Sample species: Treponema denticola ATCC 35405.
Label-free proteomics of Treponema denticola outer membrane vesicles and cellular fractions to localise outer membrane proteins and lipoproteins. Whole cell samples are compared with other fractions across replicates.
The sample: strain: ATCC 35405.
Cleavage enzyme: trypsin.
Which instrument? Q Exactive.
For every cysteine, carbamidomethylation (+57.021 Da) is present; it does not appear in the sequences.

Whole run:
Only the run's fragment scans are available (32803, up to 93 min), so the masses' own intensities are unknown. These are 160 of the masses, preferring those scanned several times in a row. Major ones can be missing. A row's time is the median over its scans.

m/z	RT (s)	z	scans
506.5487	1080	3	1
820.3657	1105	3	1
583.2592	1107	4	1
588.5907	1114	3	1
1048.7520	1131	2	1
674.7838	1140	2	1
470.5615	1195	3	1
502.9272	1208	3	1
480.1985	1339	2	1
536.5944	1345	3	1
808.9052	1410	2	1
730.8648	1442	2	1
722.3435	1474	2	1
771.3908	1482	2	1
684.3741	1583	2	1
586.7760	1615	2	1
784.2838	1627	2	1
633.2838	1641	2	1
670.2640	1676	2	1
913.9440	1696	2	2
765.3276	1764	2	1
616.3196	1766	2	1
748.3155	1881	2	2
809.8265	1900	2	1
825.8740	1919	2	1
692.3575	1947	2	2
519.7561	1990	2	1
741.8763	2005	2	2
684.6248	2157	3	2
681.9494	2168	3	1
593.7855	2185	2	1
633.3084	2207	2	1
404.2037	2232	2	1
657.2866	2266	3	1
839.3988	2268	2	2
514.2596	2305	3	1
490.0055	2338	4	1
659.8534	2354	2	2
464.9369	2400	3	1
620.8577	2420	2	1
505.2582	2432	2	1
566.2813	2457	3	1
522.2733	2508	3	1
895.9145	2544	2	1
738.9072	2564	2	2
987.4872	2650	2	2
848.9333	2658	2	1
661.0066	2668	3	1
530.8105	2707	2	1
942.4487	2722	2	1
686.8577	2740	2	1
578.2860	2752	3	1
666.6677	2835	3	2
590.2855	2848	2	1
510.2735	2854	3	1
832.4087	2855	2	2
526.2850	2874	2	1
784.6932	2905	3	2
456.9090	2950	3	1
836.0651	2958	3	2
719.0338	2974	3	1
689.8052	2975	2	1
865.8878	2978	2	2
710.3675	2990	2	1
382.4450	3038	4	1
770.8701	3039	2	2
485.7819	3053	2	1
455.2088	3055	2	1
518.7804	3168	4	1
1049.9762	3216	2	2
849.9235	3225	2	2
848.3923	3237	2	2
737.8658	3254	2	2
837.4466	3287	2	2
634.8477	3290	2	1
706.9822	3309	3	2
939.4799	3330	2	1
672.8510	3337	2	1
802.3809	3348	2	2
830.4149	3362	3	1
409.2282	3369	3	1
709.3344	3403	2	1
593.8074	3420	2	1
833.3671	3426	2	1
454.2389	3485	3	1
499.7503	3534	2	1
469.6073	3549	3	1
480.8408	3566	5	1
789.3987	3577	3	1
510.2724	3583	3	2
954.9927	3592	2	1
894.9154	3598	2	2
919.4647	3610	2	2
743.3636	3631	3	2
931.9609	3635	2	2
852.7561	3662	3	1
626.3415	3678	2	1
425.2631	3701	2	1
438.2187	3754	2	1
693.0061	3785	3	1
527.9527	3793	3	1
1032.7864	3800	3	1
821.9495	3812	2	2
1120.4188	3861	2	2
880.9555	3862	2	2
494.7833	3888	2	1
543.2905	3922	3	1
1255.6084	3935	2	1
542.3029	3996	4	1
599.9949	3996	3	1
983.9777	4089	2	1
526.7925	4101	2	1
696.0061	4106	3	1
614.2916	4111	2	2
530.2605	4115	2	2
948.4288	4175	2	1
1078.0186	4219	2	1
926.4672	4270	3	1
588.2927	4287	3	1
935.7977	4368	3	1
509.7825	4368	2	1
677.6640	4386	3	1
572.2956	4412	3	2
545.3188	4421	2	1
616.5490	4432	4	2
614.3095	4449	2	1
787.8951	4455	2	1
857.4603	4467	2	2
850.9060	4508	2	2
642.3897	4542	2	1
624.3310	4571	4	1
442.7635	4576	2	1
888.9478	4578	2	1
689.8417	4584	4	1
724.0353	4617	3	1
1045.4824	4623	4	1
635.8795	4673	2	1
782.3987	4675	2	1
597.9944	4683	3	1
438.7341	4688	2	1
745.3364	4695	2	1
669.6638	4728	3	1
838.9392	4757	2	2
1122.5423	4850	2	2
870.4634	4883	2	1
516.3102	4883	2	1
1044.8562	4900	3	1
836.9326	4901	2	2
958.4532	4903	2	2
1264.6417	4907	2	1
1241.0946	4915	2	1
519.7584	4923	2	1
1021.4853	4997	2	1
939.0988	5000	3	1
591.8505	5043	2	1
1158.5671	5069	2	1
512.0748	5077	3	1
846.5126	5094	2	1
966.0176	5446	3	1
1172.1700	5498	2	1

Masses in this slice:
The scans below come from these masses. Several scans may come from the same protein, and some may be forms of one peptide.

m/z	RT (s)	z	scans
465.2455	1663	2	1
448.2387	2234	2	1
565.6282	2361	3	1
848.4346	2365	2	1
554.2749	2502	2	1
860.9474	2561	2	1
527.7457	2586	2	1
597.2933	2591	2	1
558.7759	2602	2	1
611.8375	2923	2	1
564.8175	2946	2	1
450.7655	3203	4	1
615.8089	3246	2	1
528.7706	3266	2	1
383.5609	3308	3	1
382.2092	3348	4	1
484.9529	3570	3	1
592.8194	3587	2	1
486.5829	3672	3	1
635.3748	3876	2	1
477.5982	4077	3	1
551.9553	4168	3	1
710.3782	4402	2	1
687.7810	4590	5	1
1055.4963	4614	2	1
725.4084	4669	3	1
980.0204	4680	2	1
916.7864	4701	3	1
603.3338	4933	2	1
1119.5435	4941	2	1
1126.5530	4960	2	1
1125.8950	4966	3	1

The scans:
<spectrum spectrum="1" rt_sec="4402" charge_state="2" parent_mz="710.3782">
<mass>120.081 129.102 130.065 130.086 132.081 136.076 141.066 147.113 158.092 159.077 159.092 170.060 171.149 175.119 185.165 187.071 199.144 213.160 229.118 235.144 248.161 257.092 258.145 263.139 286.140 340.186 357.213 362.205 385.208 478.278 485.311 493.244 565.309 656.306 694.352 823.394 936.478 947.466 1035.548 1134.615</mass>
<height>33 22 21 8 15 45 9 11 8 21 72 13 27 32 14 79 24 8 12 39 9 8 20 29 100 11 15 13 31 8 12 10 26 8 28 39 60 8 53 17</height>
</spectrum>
Peptide matches:
* GEVVVIEESFGVR (0.99)
Fragment assignments: 175.119: y1 +R | 478.278: y4 +FGV | 565.309: y5 +S | 694.352: y6 +E | 823.394: y7 +E | 936.478: y8 +I | 1035.548: y9 +V | 1134.615: y10 +V | 187.071: b2 +GE | 286.140: b3 +V | 385.208: b4 +V | 158.092: y1-NH3 | 159.077: a2 | 258.145: a3 | 357.213: a4 | 171.149: internal-VV-CO | 185.165: internal-VI-CO | 199.144: internal-VV | 213.160: internal-VI | 229.118: internal-EV | 120.081: Imm-F

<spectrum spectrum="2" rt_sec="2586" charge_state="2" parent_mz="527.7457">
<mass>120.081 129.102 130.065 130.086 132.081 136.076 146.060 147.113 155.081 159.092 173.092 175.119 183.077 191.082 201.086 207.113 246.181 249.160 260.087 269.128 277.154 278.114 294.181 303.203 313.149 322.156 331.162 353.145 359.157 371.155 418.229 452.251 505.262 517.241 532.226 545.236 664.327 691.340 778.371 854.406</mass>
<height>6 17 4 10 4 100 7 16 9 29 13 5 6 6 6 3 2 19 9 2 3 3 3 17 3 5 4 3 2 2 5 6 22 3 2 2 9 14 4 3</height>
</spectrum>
Peptide matches:
* EAYWSDGVK (0.99)
Fragment assignments: 147.113: y1 +K | 246.181: y2 +V | 303.203: y3 +G | 418.229: y4 +D | 505.262: y5 +S | 691.340: y6 +W | 854.406: y7 +Y | 201.086: b2 +EA | 129.102: y1-H2O | 130.086: y1-NH3 | 183.077: b2-H2O | 173.092: a2 | 260.087: internal-SDG | 359.157: internal-SDGV | 136.076: Imm-Y | 159.092: Imm-W

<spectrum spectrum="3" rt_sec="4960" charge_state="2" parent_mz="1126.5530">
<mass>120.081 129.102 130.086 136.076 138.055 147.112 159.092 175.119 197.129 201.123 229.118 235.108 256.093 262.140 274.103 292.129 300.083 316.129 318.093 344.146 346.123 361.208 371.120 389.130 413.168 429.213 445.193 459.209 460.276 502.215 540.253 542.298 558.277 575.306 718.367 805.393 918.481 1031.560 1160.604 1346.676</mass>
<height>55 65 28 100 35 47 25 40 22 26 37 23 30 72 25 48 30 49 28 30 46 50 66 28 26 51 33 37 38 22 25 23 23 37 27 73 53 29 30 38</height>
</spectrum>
Peptide matches:
* LDDSAYQLWEILSE[+14.0157]DVVDK (0.90)
Fragment assignments: 147.112: y1 +K | 262.140: y2 +D | 361.208: y3 +V | 460.276: y4 +V | 575.306: y5 +D | 718.367: y6 +E[+14.0157] | 805.393: y7 +S | 918.481: y8 +L | 1031.560: y9 +I | 1160.604: y10 +E | 1346.676: y11 +W | 229.118: b2 +LD | 344.146: b3 +D | 502.215: b5 +SA | 129.102: y1-H2O | 130.086: y1-NH3 | 558.277: y5-NH3 | 413.168: b4-H2O | 201.123: a2 | 235.108: internal-AY | 256.093: internal-DSA-H2O | 274.103: internal-DSA | 292.129: internal-YQ | 300.083: internal-DDS-H2O | 316.129: internal-WE | 318.093: internal-DDS | 346.123: internal-SE[+14.0157]D | 389.130: internal-DDSA | 429.213: internal-LWE | 445.193: internal-SE[+14.0157]DV | 459.209: internal-LSE[+14.0157]D | 542.298: internal-LWEI | 136.076: Imm-Y | 159.092: Imm-W

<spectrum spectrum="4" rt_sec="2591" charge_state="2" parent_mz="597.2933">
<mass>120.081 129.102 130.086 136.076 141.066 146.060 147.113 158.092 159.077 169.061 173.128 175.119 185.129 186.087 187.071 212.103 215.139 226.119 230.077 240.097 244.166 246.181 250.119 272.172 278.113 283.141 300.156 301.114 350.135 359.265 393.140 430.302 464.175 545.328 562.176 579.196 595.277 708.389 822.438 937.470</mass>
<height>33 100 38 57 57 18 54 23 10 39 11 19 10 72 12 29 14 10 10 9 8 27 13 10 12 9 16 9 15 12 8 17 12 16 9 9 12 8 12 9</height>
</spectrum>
Peptide matches:
* ANADNYDALVK (0.99)
Fragment assignments: 147.113: y1 +K | 246.181: y2 +V | 359.265: y3 +L | 430.302: y4 +A | 545.328: y5 +D | 708.389: y6 +Y | 822.438: y7 +N | 937.470: y8 +D | 186.087: b2 +AN | 129.102: y1-H2O | 130.086: y1-NH3 | 169.061: b2-NH3 | 240.097: b3-NH3 | 158.092: a2 | 159.077: internal-AD-CO | 185.129: internal-AL | 187.071: internal-AD | 230.077: internal-DN | 250.119: internal-NY-CO | 278.113: internal-NY | 300.156: internal-DAL | 301.114: internal-NAD | 350.135: internal-YDA | 393.140: internal-DNY | 464.175: internal-ADNY | 136.076: Imm-Y

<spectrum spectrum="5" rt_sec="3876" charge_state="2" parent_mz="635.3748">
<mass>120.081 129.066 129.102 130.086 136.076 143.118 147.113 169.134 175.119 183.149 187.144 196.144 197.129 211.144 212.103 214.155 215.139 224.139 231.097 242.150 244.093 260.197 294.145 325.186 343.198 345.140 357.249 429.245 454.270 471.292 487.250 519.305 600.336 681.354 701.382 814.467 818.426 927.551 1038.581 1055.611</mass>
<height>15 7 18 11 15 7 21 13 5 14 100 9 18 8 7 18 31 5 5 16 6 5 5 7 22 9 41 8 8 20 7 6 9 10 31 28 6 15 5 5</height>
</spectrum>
Peptide matches:
* TLQIITENPIK (0.99)
Fragment assignments: 147.113: y1 +K | 260.197: y2 +I | 357.249: y3 +P | 471.292: y4 +N | 600.336: y5 +E | 701.382: y6 +T | 814.467: y7 +I | 927.551: y8 +I | 1055.611: y9 +Q | 215.139: b2 +TL | 343.198: b3 +Q | 129.102: y1-H2O | 130.086: y1-NH3 | 454.270: y4-NH3 | 1038.581: y9-NH3 | 519.305: y9-H2O^2+ | 197.129: b2-H2O | 325.186: b3-H2O | 187.144: a2 | 183.149: internal-PI-CO | 211.144: internal-PI | 212.103: internal-NP | 214.155: internal-LQ-CO | 231.097: internal-TE | 242.150: internal-LQ | 244.093: internal-EN | 345.140: internal-TEN

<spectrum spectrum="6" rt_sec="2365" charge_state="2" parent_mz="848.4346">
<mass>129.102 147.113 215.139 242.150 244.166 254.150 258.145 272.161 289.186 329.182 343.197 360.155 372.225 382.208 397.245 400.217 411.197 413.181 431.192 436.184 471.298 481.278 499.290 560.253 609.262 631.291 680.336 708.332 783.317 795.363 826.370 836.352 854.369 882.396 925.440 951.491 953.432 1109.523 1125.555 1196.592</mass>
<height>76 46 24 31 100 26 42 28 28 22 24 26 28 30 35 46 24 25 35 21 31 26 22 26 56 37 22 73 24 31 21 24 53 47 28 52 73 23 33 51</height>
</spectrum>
Peptide matches:
* AGLTGVASSPAESSHVPK isolated at M+1 (0.90)
Fragment assignments: 147.113: y1 +K | 244.166: y2 +P | 951.491: y9 | 1125.555: y11 +SS | 1196.592: y12 +A | 242.150: b3 +AGL | 343.197: b4 +T | 400.217: b5 +G | 499.290: b6 +V | 129.102: y1-H2O | 382.208: b5-H2O | 481.278: b6-H2O | 372.225: a5 | 254.150: internal-GLT-H2O | 258.145: internal-TGV | 272.161: internal-GLT | 329.182: internal-GLTG | 411.197: internal-SSHV | 609.262: internal-PAESSH

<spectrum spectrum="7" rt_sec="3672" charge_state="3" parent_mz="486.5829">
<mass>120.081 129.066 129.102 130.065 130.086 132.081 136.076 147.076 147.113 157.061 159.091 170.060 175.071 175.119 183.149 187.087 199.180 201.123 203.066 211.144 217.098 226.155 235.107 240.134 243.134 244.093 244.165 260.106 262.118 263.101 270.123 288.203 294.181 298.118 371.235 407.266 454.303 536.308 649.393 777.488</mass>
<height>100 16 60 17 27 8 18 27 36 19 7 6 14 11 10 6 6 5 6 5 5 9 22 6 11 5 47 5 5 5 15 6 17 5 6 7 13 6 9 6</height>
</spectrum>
Peptide matches:
* SSDFNEKLELFK isolated at M+1 (0.99)
Fragment assignments: 147.113: y1 +K | 294.181: y2 +F | 407.266: y3 +L | 536.308: y4 +E | 649.393: y5 +L | 777.488: y6 +K | 175.071: b2 +SS | 129.102: y1-H2O | 130.086: y1-NH3 | 157.061: b2-H2O | 147.076: a2 | 203.066: internal-SD | 235.107: internal-DF-CO | 243.134: internal-LE | 244.093: internal-NE | 262.118: internal-FN | 263.101: internal-DF | 120.081: Imm-F

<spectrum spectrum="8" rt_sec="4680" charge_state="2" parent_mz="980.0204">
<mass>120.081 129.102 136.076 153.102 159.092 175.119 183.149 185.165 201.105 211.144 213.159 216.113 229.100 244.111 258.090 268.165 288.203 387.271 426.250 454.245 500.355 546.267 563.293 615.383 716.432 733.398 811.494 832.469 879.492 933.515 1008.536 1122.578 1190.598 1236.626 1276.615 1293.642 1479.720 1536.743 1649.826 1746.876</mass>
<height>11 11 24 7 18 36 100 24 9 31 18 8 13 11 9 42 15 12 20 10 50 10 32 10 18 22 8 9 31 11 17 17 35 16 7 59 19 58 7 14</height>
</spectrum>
Peptide matches:
* IVPIGWGNNEYTDLVLR (0.99)
Fragment assignments: 175.119: y1 +R | 288.203: y2 +L | 387.271: y3 +V | 500.355: y4 +L | 615.383: y5 +D | 716.432: y6 +T | 879.492: y7 +Y | 1008.536: y8 +E | 1122.578: y9 +N | 1236.626: y10 +N | 1293.642: y11 +G | 1479.720: y12 +W | 1536.743: y13 +G | 1649.826: y14 +I | 1746.876: y15 +P | 213.159: b2 +IV | 1276.615: y11-NH3 | 185.165: a2 | 183.149: internal-PI-CO | 211.144: internal-PI | 268.165: internal-PIG | 454.245: internal-PIGW | 136.076: Imm-Y | 159.092: Imm-W

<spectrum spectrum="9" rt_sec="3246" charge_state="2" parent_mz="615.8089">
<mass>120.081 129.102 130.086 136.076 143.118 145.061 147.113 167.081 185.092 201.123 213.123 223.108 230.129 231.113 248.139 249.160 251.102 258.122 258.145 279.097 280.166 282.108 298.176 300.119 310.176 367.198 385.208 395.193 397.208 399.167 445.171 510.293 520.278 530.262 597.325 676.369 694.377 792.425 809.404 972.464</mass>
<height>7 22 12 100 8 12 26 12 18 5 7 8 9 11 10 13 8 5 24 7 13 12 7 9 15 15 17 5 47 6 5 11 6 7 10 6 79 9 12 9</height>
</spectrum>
Peptide matches:
* SGLYDPSISYK isolated at M+1 (0.90)
Fragment assignments: 147.113: y1 +K | 310.176: y2 +Y | 397.208: y3 +S | 510.293: y4 +I | 597.325: y5 +S | 694.377: y6 +P | 809.404: y7 +D | 972.464: y8 +Y | 145.061: b2 +SG | 258.145: b3 +L | 129.102: y1-H2O | 130.086: y1-NH3 | 676.369: y6-H2O | 167.081: internal-PS-H2O | 185.092: internal-PS | 201.123: internal-SI | 223.108: internal-SY-CO | 251.102: internal-SY | 279.097: internal-YD | 280.166: internal-PSI-H2O | 282.108: internal-DPS-H2O | 298.176: internal-PSI | 300.119: internal-DPS | 385.208: internal-PSIS | 136.076: Imm-Y

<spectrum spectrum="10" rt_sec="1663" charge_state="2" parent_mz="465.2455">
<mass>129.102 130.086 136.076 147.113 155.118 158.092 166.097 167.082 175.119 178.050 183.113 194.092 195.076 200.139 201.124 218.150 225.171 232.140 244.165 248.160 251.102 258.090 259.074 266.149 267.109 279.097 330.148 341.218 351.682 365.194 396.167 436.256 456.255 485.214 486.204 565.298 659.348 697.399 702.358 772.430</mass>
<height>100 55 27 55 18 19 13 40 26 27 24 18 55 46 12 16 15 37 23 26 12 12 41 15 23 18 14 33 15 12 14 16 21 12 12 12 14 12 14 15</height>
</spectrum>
Peptide matches:
* NLHEFAAK (0.99)
Fragment assignments: 147.113: y1 +K | 218.150: y2 +A | 436.256: y4 +FA | 565.298: y5 +E | 702.358: y6 +H | 351.682: y6^2+ | 365.194: b3 +NLH | 129.102: y1-H2O | 130.086: y1-NH3 | 201.124: y2-NH3 | 200.139: a2 | 485.214: internal-HEFA

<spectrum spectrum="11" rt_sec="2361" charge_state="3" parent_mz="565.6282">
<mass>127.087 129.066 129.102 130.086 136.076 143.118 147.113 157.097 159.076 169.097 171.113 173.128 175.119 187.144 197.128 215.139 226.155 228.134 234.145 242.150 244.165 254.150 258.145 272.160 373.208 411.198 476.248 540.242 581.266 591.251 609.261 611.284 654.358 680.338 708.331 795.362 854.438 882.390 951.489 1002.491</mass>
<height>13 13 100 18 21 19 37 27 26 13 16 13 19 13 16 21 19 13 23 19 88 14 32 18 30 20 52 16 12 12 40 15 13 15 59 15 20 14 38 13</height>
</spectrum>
Peptide matches:
* AGLTGVASSPAESSHVPK (0.90)
Fragment assignments: 147.113: y1 +K | 244.165: y2 +P | 654.358: y6 | 854.438: y8 +AE | 951.489: y9 +P | 476.248: y9^2+ | 129.066: b2 +AG | 242.150: b3 +L | 129.102: y1-H2O | 130.086: y1-NH3 | 226.155: y2-H2O | 228.134: internal-GVA | 254.150: internal-GLT-H2O | 258.145: internal-TGV | 272.160: internal-GLT | 411.198: internal-SSHV | 609.261: internal-PAESSH

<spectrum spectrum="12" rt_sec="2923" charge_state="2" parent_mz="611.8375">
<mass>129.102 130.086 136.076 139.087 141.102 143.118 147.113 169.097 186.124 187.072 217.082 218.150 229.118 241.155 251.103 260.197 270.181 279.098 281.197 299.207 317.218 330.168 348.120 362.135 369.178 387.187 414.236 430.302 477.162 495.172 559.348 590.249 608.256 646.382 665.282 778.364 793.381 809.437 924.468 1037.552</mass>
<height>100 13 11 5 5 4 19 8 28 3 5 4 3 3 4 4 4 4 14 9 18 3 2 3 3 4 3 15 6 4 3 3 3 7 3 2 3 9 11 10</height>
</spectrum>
Peptide matches:
* GKLDYSEIGIK (0.99)
Fragment assignments: 147.113: y1 +K | 260.197: y2 +I | 317.218: y3 +G | 430.302: y4 +I | 559.348: y5 +E | 646.382: y6 +S | 809.437: y7 +Y | 924.468: y8 +D | 1037.552: y9 +L | 186.124: b2 +GK | 299.207: b3 +L | 414.236: b4 +D | 129.102: y1-H2O | 130.086: y1-NH3 | 169.097: b2-NH3 | 281.197: b3-H2O | 217.082: internal-SE | 229.118: internal-LD | 251.103: internal-YS | 279.098: internal-DY | 330.168: internal-SEI | 387.187: internal-SEIG | 495.172: internal-DYSE | 136.076: Imm-Y

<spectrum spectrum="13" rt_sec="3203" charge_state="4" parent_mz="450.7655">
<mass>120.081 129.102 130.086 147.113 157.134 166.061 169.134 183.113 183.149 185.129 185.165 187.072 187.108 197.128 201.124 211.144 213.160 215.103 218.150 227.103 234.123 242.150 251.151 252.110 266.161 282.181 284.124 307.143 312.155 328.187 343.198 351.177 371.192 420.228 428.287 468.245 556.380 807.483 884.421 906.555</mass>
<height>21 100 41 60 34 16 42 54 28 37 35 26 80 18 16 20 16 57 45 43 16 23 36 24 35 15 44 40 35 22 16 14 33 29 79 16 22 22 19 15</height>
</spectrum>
Peptide matches:
* LAGEPVDVLVNHKPIAK (0.99)
Fragment assignments: 147.113: y1 +K | 218.150: y2 +A | 428.287: y4 +PI | 556.380: y5 +K | 807.483: y7 +NH | 906.555: y8 +V | 185.129: b2 +LA | 242.150: b3 +G | 371.192: b4 +E | 468.245: b5 +P | 129.102: y1-H2O | 130.086: y1-NH3 | 201.124: y2-NH3 | 157.134: a2 | 343.198: a4 | 282.181: internal-PIA | 284.124: internal-GEP | 312.155: internal-PVD | 328.187: internal-DVL | 351.177: internal-VNH

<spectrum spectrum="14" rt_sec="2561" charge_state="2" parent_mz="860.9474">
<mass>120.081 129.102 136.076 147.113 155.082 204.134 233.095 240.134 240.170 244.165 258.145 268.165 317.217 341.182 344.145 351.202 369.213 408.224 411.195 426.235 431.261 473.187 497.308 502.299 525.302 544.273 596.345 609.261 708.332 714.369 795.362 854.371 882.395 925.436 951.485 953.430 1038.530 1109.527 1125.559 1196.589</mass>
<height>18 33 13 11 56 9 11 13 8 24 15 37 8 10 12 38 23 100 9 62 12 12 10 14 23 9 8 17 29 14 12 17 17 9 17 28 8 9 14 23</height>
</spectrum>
Relative to scan 11, the neutral mass is about 26.02 Da heavier. The peaks in common include scan 11's y1, y2 and y9. Shifted by that mass: that scan's b2 to 155.082, b3 to 268.165.
Peptide matches:
* [+26.0157]-AGLTGVASSPAESSHVPK (0.90)
Fragment assignments: 147.113: y1 +K | 244.165: y2 +P | 951.485: y9 | 1038.530: y10 +S | 1125.559: y11 +S | 1196.589: y12 +A | 155.082: b2 +[+26.0157]-AG | 268.165: b3 +L | 369.213: b4 +T | 426.235: b5 +G | 525.302: b6 +V | 596.345: b7 +A | 129.102: y1-H2O | 351.202: b4-H2O | 408.224: b5-H2O | 240.170: a3 | 497.308: a6 | 240.134: internal-TGV-H2O | 258.145: internal-TGV | 411.195: internal-SSHV | 609.261: internal-PAESSH

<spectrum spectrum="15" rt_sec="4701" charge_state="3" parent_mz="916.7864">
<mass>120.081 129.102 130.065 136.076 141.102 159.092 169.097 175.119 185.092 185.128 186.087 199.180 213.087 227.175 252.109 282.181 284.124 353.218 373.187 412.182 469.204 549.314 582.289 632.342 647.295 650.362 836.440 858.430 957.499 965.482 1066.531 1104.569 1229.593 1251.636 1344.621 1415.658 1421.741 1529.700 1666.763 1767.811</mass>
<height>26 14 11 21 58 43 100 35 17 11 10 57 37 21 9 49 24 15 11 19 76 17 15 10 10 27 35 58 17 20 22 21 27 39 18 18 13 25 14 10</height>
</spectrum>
Peptide matches:
* ILPALAESWTHNADYTEWTFNLR (0.99)
Fragment assignments: 175.119: y1 +R | 549.314: y4 +FNL | 650.362: y5 +T | 836.440: y6 +W | 965.482: y7 +E | 1066.531: y8 +T | 1229.593: y9 +Y | 1344.621: y10 +D | 1415.658: y11 +A | 1529.700: y12 +N | 1666.763: y13 +H | 1767.811: y14 +T | 227.175: b2 +IL | 199.180: a2 | 141.102: internal-PA-CO | 169.097: internal-PA | 185.128: internal-AL | 186.087: internal-NA | 252.109: internal-HN | 282.181: internal-LPA | 353.218: internal-PALA | 120.081: Imm-F | 136.076: Imm-Y | 159.092: Imm-W

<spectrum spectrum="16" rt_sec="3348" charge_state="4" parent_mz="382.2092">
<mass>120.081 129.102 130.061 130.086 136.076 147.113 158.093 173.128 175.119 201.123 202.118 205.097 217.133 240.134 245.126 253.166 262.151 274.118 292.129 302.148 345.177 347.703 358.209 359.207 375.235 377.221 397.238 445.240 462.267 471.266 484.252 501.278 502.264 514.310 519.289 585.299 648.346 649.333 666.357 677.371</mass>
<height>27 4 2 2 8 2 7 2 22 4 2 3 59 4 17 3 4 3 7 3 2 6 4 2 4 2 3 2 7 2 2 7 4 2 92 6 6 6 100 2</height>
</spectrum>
Peptide matches:
* IRAEDFVYSIRR isolated at M+1 (0.65)
* anything else (0.35)
Fragment assignments: 175.119: y1 +R | 347.703: y5^2+ | 397.238: y6^2+ +V | 585.299: b5 | 158.093: y1-NH3 | 514.310: y4-NH3 | 677.371: y5-NH3 | 462.267: y7-NH3^2+ | 519.289: y8-H2O^2+ | 253.166: b2-NH3 | 173.128: internal-SI-CO | 201.123: internal-SI | 120.081: Imm-F | 136.076: Imm-Y

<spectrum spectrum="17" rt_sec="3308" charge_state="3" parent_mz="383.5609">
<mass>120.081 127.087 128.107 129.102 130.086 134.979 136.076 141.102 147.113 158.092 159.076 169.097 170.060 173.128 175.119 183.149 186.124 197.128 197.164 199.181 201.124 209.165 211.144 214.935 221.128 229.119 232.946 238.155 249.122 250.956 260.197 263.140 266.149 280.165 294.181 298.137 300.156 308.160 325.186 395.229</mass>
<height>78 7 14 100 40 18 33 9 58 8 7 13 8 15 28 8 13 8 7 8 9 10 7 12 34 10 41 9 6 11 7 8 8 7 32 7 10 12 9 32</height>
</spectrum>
Peptide matches:
* NVKIDALTFK (0.90)
Fragment assignments: 147.113: y1 +K | 294.181: y2 +F | 395.229: y3 +T | 129.102: y1-H2O | 130.086: y1-NH3 | 325.186: b3-NH3 | 186.124: a2 | 300.156: internal-IDA | 120.081: Imm-F

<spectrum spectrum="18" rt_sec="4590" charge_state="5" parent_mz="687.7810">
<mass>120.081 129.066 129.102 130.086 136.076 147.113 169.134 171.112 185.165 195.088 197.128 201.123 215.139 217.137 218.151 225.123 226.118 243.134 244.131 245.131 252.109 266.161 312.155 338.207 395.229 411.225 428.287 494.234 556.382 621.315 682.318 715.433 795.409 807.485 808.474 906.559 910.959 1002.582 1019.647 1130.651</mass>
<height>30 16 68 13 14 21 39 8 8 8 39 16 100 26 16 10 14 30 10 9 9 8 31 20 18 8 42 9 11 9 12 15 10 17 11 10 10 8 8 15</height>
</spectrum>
Against scan 13, the neutral mass is about 1634.84 Da heavier. The peaks in common include scan 13's y1, y2, y4, y5, y7 and y8.
Peptide matches:
* EILGMGEGHIIELDKLAGEPVDVLVNHKPIAK (0.90)
Fragment assignments: 147.113: y1 +K | 218.151: y2 +A | 428.287: y4 +PI | 556.382: y5 +K | 807.485: y7 +NH | 906.559: y8 +V | 1019.647: y9 +L | 715.433: y13^2+ | 808.474: y15^2+ +GE | 243.134: b2 +EI | 129.102: y1-H2O | 130.086: y1-NH3 | 201.123: y2-NH3 | 225.123: b2-H2O | 338.207: b3-H2O | 395.229: b4-H2O | 215.139: a2 | 129.066: internal-AG | 169.134: internal-PV-CO | 171.112: internal-LG | 195.088: internal-GH | 197.128: internal-PV | 244.131: internal-DK | 252.109: internal-NH | 266.161: internal-HK | 312.155: internal-PVD | 411.225: internal-PVDV

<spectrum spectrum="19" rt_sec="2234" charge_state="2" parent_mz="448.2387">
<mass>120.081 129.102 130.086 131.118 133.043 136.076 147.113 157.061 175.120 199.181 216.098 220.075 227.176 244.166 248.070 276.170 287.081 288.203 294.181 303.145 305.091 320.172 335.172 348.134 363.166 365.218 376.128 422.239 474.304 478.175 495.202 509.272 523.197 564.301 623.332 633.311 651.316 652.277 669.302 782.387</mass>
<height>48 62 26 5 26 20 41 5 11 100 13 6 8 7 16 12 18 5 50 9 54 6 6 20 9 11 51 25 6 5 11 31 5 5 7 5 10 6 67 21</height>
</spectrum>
Peptide matches:
* IICSGAFK (0.99)
Fragment assignments: 147.113: y1 +K | 294.181: y2 +F | 365.218: y3 +A | 422.239: y4 +G | 509.272: y5 +S | 669.302: y6 +C | 782.387: y7 +I | 227.176: b2 +II | 129.102: y1-H2O | 130.086: y1-NH3 | 276.170: y2-H2O | 652.277: y6-NH3 | 199.181: a2 | 216.098: internal-SGA | 220.075: internal-CS-CO | 248.070: internal-CS | 287.081: internal-CSG-H2O | 305.091: internal-CSG | 363.166: internal-SGAF | 376.128: internal-CSGA | 120.081: Imm-F | 133.043: Imm-C(cam)

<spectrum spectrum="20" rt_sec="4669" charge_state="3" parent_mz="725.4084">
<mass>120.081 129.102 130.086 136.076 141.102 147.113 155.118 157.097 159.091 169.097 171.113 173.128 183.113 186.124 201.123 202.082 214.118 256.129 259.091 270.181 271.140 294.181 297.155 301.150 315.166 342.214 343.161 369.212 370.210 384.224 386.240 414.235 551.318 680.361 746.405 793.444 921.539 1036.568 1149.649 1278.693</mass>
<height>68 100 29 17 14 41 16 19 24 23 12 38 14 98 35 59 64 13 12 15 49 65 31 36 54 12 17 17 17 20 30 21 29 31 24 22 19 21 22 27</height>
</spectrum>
Peptide matches:
* LSNVLGVNVELDKIEGTVFK (0.99)
Fragment assignments: 147.113: y1 +K | 294.181: y2 +F | 551.318: y5 +GTV | 680.361: y6 +E | 793.444: y7 +I | 921.539: y8 +K | 1036.568: y9 +D | 1149.649: y10 +L | 1278.693: y11 +E | 746.405: y13^2+ +NV | 201.123: b2 +LS | 315.166: b3 +N | 414.235: b4 +V | 129.102: y1-H2O | 130.086: y1-NH3 | 183.113: b2-H2O | 297.155: b3-H2O | 173.128: a2 | 386.240: a4 | 157.097: internal-GV | 171.113: internal-LG | 186.124: internal-NV-CO | 202.082: internal-SN | 214.118: internal-NV | 270.181: internal-VLG | 271.140: internal-GVN | 301.150: internal-SNV | 343.161: internal-NVE | 370.210: internal-GVNV | 384.224: internal-NVLG | 120.081: Imm-F

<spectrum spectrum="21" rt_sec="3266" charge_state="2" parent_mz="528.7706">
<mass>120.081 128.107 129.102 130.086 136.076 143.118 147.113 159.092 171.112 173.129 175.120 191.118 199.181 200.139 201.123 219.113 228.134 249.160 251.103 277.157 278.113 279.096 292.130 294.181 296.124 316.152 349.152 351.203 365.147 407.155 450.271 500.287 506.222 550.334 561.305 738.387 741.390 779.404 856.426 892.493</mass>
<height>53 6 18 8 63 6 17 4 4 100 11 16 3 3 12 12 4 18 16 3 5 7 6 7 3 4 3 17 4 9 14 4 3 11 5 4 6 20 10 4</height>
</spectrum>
Peptide matches:
* SLDYQVGFK (0.99)
Fragment assignments: 147.113: y1 +K | 294.181: y2 +F | 351.203: y3 +G | 450.271: y4 +V | 741.390: y6 +YQ | 856.426: y7 +D | 201.123: b2 +SL | 316.152: b3 +D | 129.102: y1-H2O | 130.086: y1-NH3 | 277.157: y2-NH3 | 561.305: y5-NH3 | 173.129: a2 | 200.139: internal-QV-CO | 228.134: internal-QV | 251.103: internal-DY-CO | 279.096: internal-DY | 292.130: internal-YQ | 407.155: internal-DYQ | 506.222: internal-DYQV | 120.081: Imm-F | 136.076: Imm-Y

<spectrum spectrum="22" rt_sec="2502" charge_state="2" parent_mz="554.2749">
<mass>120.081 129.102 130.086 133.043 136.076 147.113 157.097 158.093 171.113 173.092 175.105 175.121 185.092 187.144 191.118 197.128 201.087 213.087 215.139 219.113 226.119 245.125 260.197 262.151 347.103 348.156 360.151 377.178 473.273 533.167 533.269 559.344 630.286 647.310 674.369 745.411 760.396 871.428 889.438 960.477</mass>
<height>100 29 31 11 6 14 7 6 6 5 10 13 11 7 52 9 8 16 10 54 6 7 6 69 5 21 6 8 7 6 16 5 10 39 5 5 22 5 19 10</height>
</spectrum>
Peptide matches:
* FAEINGVDSR (0.99)
Fragment assignments: 175.121: y1 +R | 262.151: y2 +S | 377.178: y3 +D | 533.269: y5 +GV | 647.310: y6 +N | 760.396: y7 +I | 889.438: y8 +E | 960.477: y9 +A | 219.113: b2 +FA | 348.156: b3 +E | 158.093: y1-NH3 | 245.125: y2-NH3 | 360.151: y3-NH3 | 630.286: y6-NH3 | 871.428: y8-H2O | 191.118: a2 | 129.102: internal-GV-CO | 157.097: internal-GV | 173.092: internal-AE-CO | 201.087: internal-AE | 120.081: Imm-F

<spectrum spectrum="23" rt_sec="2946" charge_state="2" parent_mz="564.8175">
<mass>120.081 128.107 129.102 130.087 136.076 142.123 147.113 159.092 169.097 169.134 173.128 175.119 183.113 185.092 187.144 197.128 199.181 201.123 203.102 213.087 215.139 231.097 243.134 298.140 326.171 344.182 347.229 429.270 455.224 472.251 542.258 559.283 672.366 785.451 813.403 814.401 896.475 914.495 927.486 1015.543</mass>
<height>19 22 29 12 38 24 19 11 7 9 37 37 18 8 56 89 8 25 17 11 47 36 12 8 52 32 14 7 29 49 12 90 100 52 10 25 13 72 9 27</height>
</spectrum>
Peptide matches:
* ITEILSPAER (0.99)
Fragment assignments: 175.119: y1 +R | 472.251: y4 +PAE | 559.283: y5 +S | 672.366: y6 +L | 785.451: y7 +I | 914.495: y8 +E | 1015.543: y9 +T | 215.139: b2 +IT | 344.182: b3 +E | 455.224: y4-NH3 | 542.258: y5-NH3 | 896.475: y8-H2O | 197.128: b2-H2O | 326.171: b3-H2O | 187.144: a2 | 169.097: internal-PA | 173.128: internal-LS-CO | 183.113: internal-LS-H2O | 185.092: internal-SP | 201.123: internal-LS | 203.102: internal-TE-CO | 213.087: internal-TE-H2O | 231.097: internal-TE | 243.134: internal-EI | 298.140: internal-PAE

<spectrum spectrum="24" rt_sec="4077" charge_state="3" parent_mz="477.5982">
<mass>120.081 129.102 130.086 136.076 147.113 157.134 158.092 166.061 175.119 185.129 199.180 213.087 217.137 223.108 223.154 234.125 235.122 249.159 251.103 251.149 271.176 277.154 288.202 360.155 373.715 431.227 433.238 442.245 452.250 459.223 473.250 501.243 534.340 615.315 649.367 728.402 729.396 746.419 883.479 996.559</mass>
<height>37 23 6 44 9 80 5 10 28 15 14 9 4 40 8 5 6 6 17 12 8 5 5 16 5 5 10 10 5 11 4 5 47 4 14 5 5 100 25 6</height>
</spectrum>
Peptide matches:
* ALSYIHPDFVIR (0.99)
Fragment assignments: 175.119: y1 +R | 288.202: y2 +I | 534.340: y4 +FV | 649.367: y5 +D | 746.419: y6 +P | 373.715: y6^2+ | 883.479: y7 +H | 442.245: y7^2+ | 996.559: y8 +I | 185.129: b2 +AL | 158.092: y1-NH3 | 271.176: y2-NH3 | 728.402: y6-H2O | 729.396: y6-NH3 | 433.238: y7-H2O^2+ | 615.315: y10-NH3^2+ | 157.134: a2 | 213.087: internal-PD | 223.108: internal-SY-CO | 223.154: internal-IH-CO | 249.159: internal-YI-CO | 251.103: internal-SY | 251.149: internal-IH | 277.154: internal-YI | 360.155: internal-PDF | 459.223: internal-PDFV | 501.243: internal-SYIH | 120.081: Imm-F | 136.076: Imm-Y

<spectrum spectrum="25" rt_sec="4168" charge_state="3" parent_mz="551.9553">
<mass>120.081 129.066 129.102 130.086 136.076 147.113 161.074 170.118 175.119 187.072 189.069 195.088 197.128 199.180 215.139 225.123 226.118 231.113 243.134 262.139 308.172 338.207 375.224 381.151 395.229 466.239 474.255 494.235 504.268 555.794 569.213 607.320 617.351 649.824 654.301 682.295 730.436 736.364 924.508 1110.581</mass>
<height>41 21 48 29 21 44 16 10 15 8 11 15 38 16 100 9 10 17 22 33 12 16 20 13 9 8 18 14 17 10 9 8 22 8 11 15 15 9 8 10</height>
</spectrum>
Peptide matches:
* EILGMGEGHIIELDK (0.99)
Fragment assignments: 147.113: y1 +K | 262.139: y2 +D | 375.224: y3 +L | 504.268: y4 +E | 617.351: y5 +I | 730.436: y6 +I | 924.508: y8 +GH | 1110.581: y10 +GE | 555.794: y10^2+ | 649.824: y12^2+ +GM | 243.134: b2 +EI | 129.102: y1-H2O | 130.086: y1-NH3 | 225.123: b2-H2O | 338.207: b3-H2O | 395.229: b4-H2O | 215.139: a2 | 161.074: internal-GM-CO | 187.072: internal-GE | 189.069: internal-GM | 195.088: internal-GH | 308.172: internal-GHI | 381.151: internal-GEGH

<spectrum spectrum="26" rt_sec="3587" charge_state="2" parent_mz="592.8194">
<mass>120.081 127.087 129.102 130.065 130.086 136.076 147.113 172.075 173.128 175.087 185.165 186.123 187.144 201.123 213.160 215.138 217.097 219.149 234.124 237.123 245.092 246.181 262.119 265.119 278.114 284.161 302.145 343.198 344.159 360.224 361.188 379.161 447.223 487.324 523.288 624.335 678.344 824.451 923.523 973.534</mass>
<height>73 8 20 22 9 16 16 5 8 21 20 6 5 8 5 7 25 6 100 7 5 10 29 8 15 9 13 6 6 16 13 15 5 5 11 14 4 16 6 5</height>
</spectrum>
Peptide matches:
* NFVSITYNVK (0.99)
Fragment assignments: 147.113: y1 +K | 246.181: y2 +V | 360.224: y3 +N | 523.288: y4 +Y | 624.335: y5 +T | 824.451: y7 +SI | 923.523: y8 +V | 262.119: b2 +NF | 361.188: b3 +V | 129.102: y1-H2O | 130.086: y1-NH3 | 343.198: y3-NH3 | 245.092: b2-NH3 | 344.159: b3-NH3 | 234.124: a2 | 173.128: internal-SI-CO | 187.144: internal-IT-CO | 201.123: internal-SI | 215.138: internal-IT | 237.123: internal-TY-CO | 265.119: internal-TY | 278.114: internal-YN | 379.161: internal-TYN | 120.081: Imm-F | 136.076: Imm-Y

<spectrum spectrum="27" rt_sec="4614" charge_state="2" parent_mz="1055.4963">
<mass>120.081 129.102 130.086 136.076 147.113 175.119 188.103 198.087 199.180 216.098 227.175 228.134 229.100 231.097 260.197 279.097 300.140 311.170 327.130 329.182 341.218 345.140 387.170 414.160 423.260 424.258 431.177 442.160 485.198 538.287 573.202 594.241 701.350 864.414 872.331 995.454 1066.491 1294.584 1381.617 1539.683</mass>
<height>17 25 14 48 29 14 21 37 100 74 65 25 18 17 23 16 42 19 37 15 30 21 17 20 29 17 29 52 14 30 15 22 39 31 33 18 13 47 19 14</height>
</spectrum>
Peptide matches:
* IINTESASPMAMYYDYIK (0.99)
Fragment assignments: 147.113: y1 +K | 260.197: y2 +I | 423.260: y3 +Y | 538.287: y4 +D | 701.350: y5 +Y | 864.414: y6 +Y | 995.454: y7 +M | 1066.491: y8 +A | 1294.584: y10 +PM | 1381.617: y11 +S | 1539.683: y13 +SA | 227.175: b2 +II | 341.218: b3 +N | 129.102: y1-H2O | 130.086: y1-NH3 | 424.258: b4-H2O | 199.180: a2 | 188.103: internal-NT-CO | 198.087: internal-NT-H2O | 216.098: internal-NT | 228.134: internal-IN | 229.100: internal-PM | 231.097: internal-TE | 279.097: internal-YD | 300.140: internal-PMA | 311.170: internal-INT-H2O | 327.130: internal-NTE-H2O | 329.182: internal-INT | 345.140: internal-NTE | 387.170: internal-ASPM | 431.177: internal-PMAM | 442.160: internal-YYD | 573.202: internal-MYYD | 594.241: internal-PMAMY | 136.076: Imm-Y

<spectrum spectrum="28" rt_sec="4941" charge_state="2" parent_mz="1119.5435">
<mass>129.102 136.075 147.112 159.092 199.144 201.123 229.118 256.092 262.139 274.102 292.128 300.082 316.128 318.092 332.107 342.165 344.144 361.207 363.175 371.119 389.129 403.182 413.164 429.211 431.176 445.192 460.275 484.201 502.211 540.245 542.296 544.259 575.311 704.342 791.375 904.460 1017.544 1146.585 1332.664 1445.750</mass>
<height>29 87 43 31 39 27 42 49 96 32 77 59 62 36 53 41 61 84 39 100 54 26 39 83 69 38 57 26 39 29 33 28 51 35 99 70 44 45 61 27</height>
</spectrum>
Relative to scan 3, the neutral mass is about 14.02 Da lighter. Shared peaks include scan 3's b2, b3, b5, y1, y2, y3 and y4. Shifted by that mass: scan 3's y6 to 704.342, y7 to 791.375, y8 to 904.460, y9 to 1017.544, y10 to 1146.585.
Peptide matches:
* LDDSAYQLWEILSEDVVDK (0.99)
Fragment assignments: 147.112: y1 +K | 262.139: y2 +D | 361.207: y3 +V | 460.275: y4 +V | 704.342: y6 +ED | 791.375: y7 +S | 904.460: y8 +L | 1017.544: y9 +I | 1146.585: y10 +E | 1332.664: y11 +W | 1445.750: y12 +L | 229.118: b2 +LD | 344.144: b3 +D | 431.176: b4 +S | 502.211: b5 +A | 129.102: y1-H2O | 413.164: b4-H2O | 484.201: b5-H2O | 201.123: a2 | 403.182: a4 | 199.144: internal-VV | 256.092: internal-DSA-H2O | 274.102: internal-DSA | 292.128: internal-YQ | 300.082: internal-DDS-H2O | 316.128: internal-WE | 318.092: internal-DDS | 332.107: internal-SED | 389.129: internal-DDSA | 429.211: internal-LWE | 445.192: internal-LSED | 542.296: internal-LWEI | 136.075: Imm-Y | 159.092: Imm-W

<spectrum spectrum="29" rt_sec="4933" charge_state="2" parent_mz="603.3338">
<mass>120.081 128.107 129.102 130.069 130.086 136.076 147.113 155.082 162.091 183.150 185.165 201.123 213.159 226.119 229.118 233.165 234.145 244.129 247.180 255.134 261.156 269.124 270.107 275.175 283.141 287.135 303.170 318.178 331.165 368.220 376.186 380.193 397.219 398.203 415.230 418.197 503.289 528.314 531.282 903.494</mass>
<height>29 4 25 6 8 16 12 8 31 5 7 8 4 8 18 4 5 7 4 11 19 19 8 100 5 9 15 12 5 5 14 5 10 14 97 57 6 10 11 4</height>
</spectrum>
Peptide matches:
* [+26.0157]-YLDLFLPGNK (0.90)
Fragment assignments: 147.113: y1 +K | 261.156: y2 +N | 318.178: y3 +G | 415.230: y4 +P | 528.314: y5 +L | 903.494: y8 +DLF | 303.170: b2 +[+26.0157]-YL | 418.197: b3 +D | 531.282: b4 +L | 129.102: y1-H2O | 130.086: y1-NH3 | 244.129: y2-NH3 | 397.219: y4-H2O | 398.203: y4-NH3 | 162.091: a1 | 275.175: a2 | 503.289: a4 | 155.082: internal-PG | 201.123: internal-LD-CO | 229.118: internal-LD | 269.124: internal-PGN | 376.186: internal-DLF | 120.081: Imm-F | 136.076: Imm-Y

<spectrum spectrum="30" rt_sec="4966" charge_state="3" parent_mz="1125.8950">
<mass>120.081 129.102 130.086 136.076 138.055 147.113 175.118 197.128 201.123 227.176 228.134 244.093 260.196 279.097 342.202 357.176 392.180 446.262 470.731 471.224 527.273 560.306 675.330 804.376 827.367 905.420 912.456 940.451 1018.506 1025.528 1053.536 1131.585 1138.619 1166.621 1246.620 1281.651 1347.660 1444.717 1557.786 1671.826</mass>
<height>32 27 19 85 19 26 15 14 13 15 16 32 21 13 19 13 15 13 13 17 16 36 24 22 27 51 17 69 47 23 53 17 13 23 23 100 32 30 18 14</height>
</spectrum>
Peptide matches:
* ASDRYSFIILDYINENLTDILTEDNGEIK isolated at M+1 (0.98)
Fragment assignments: 147.113: y1 +K | 260.196: y2 +I | 446.262: y4 +GE | 560.306: y5 +N | 675.330: y6 +D | 804.376: y7 +E | 905.420: y8 +T | 1018.506: y9 +L | 1131.585: y10 +I | 1246.620: y11 +D | 1347.660: y12 +T | 827.367: b7 | 940.451: b8 +I | 470.731: b8^2+ | 1053.536: b9 +I | 527.273: b9^2+ | 1166.621: b10 +L | 1281.651: b11 +D | 1444.717: b12 +Y | 1557.786: b13 +I | 1671.826: b14 +N | 129.102: y1-H2O | 130.086: y1-NH3 | 912.456: a8 | 1138.619: a10 | 227.176: internal-II | 228.134: internal-IN | 244.093: internal-NE | 279.097: internal-DY | 342.202: internal-ILD | 357.176: internal-INE | 392.180: internal-LDY | 120.081: Imm-F | 136.076: Imm-Y

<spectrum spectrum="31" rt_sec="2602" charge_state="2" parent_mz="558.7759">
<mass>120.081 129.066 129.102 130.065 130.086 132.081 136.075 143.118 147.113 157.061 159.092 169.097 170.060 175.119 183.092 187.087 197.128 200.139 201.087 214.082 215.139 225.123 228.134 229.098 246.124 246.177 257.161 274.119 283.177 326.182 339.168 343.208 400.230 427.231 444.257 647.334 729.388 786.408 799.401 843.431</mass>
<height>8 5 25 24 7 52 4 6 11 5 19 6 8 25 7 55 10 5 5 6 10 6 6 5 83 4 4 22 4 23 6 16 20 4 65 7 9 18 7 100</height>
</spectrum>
Peptide matches:
* SWGGGIDTPAR (0.99)
Fragment assignments: 175.119: y1 +R | 343.208: y3 +PA | 444.257: y4 +T | 729.388: y7 +GID | 786.408: y8 +G | 843.431: y9 +G | 274.119: b2 +SW | 326.182: y3-NH3 | 427.231: y4-NH3 | 246.124: a2 | 169.097: internal-PA | 228.134: internal-GGI | 159.092: Imm-W

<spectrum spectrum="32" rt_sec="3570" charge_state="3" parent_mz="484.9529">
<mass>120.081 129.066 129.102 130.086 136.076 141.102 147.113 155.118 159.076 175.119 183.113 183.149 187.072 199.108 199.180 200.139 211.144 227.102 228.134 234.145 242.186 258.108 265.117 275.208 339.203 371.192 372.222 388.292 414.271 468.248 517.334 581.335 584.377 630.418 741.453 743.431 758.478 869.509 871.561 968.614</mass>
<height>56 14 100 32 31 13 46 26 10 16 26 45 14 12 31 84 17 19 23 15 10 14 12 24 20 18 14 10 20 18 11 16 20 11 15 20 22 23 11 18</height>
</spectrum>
Peptide matches:
* NLAGEPIQELIKK (0.98)
Fragment assignments: 147.113: y1 +K | 275.208: y2 +K | 388.292: y3 +I | 630.418: y5 +EL | 758.478: y6 +Q | 871.561: y7 +I | 968.614: y8 +P | 228.134: b2 +NL | 129.102: y1-H2O | 130.086: y1-NH3 | 741.453: y6-NH3 | 200.139: a2 | 258.108: internal-AGE | 339.203: internal-PIQ | 371.192: internal-IQE | 468.248: internal-EPIQ

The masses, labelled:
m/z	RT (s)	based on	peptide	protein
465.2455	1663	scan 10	NLHEFAAK	Bacterial extracellular solute-binding protein, family 5 (Q73J20)
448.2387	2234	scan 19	IICSGAFK	Bacterial extracellular solute-binding protein, family 5 (Q73J20)
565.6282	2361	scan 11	AGLTGVASSPAESSHVPK	fliY
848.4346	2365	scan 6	AGLTGVASSPAESSHVPK isolated at M+1	fliY
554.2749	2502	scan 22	FAEINGVDSR	Bacterial extracellular solute-binding protein, family 5 (Q73J20)
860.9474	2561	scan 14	[+26.0157]-AGLTGVASSPAESSHVPK	fliY
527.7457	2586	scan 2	EAYWSDGVK	Bacterial extracellular solute-binding protein, family 5 (Q73J20)
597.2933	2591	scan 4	ANADNYDALVK	NADPH-dependent FMN reductase-like domain-containing protein (Q73NT7)
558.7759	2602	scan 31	SWGGGIDTPAR	Bacterial extracellular solute-binding protein, family 5 (Q73J20)
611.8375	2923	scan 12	GKLDYSEIGIK	Bacterial extracellular solute-binding protein, family 5 (Q73J20)
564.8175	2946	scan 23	ITEILSPAER	fliY
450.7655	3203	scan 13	LAGEPVDVLVNHKPIAK	fliY
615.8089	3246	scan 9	SGLYDPSISYK isolated at M+1	-
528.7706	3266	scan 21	SLDYQVGFK	Bacterial extracellular solute-binding protein, family 5 (Q73J20)
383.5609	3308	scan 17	NVKIDALTFK	Bacterial extracellular solute-binding protein, family 5 (Q73J20)
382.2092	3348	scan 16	IRAEDFVYSIRR isolated at M+1 (uncertain)	Bacterial extracellular solute-binding protein, family 5 (Q73J20), if the peptide is right
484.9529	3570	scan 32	NLAGEPIQELIKK	Bacterial extracellular solute-binding protein, family 5 (Q73J20)
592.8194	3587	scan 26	NFVSITYNVK	fliY
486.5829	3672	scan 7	SSDFNEKLELFK isolated at M+1	Bacterial extracellular solute-binding protein, family 5 (Q73J20)
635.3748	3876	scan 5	TLQIITENPIK	Bacterial extracellular solute-binding protein, family 5 (Q73J20)
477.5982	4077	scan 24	ALSYIHPDFVIR	NADPH-dependent FMN reductase-like domain-containing protein (Q73NT7)
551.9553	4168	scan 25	EILGMGEGHIIELDK	fliY
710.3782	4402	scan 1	GEVVVIEESFGVR	fliY
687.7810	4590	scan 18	EILGMGEGHIIELDKLAGEPVDVLVNHKPIAK	fliY
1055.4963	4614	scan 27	IINTESASPMAMYYDYIK	Bacterial extracellular solute-binding protein, family 5 (Q73J20)
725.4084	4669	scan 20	LSNVLGVNVELDKIEGTVFK	Bacterial extracellular solute-binding protein, family 5 (Q73J20)
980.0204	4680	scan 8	IVPIGWGNNEYTDLVLR	Bacterial extracellular solute-binding protein, family 5 (Q73J20)
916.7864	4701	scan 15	ILPALAESWTHNADYTEWTFNLR	Bacterial extracellular solute-binding protein, family 5 (Q73J20)
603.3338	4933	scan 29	[+26.0157]-YLDLFLPGNK	Bacterial extracellular solute-binding protein, family 5 (Q73J20)
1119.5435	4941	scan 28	LDDSAYQLWEILSEDVVDK	fliY
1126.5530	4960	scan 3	LDDSAYQLWEILSE[+14.0157]DVVDK	fliY
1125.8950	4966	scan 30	ASDRYSFIILDYINENLTDILTEDNGEIK isolated at M+1	Bacterial extracellular solute-binding protein, family 5 (Q73J20)

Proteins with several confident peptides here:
- Scans 1, 3, 6, 11, 13, 14, 18, 23, 25, 26 and 28: 8 peptides of Flagellar motor switch protein FliN (fliY, F7ITY1). These scans cover residues 154-171, 180-208 and 335-389 of its 393 residues.
- Scans 2, 5, 7, 8, 10, 12, 15, 17, 19, 20, 21, 22, 27, 29, 30, 31 and 32: 17 peptides of Bacterial extracellular solute-binding protein, family 5 (TDE_2756, Q73J20). These scans cover residues 47-107, 120-137, 145-155, 161-179, 202-209, 232-241, 278-287, 347-359, 405-424, 429-475 and 479-490 of its 539 residues. Scan 16 may belong here too.
- Scans 4 and 24: 2 peptides of NADPH-dependent FMN reductase-like domain-containing protein (TDE_1065, Q73NT7). These scans cover residues 86-97 and 136-146 of its 162 residues.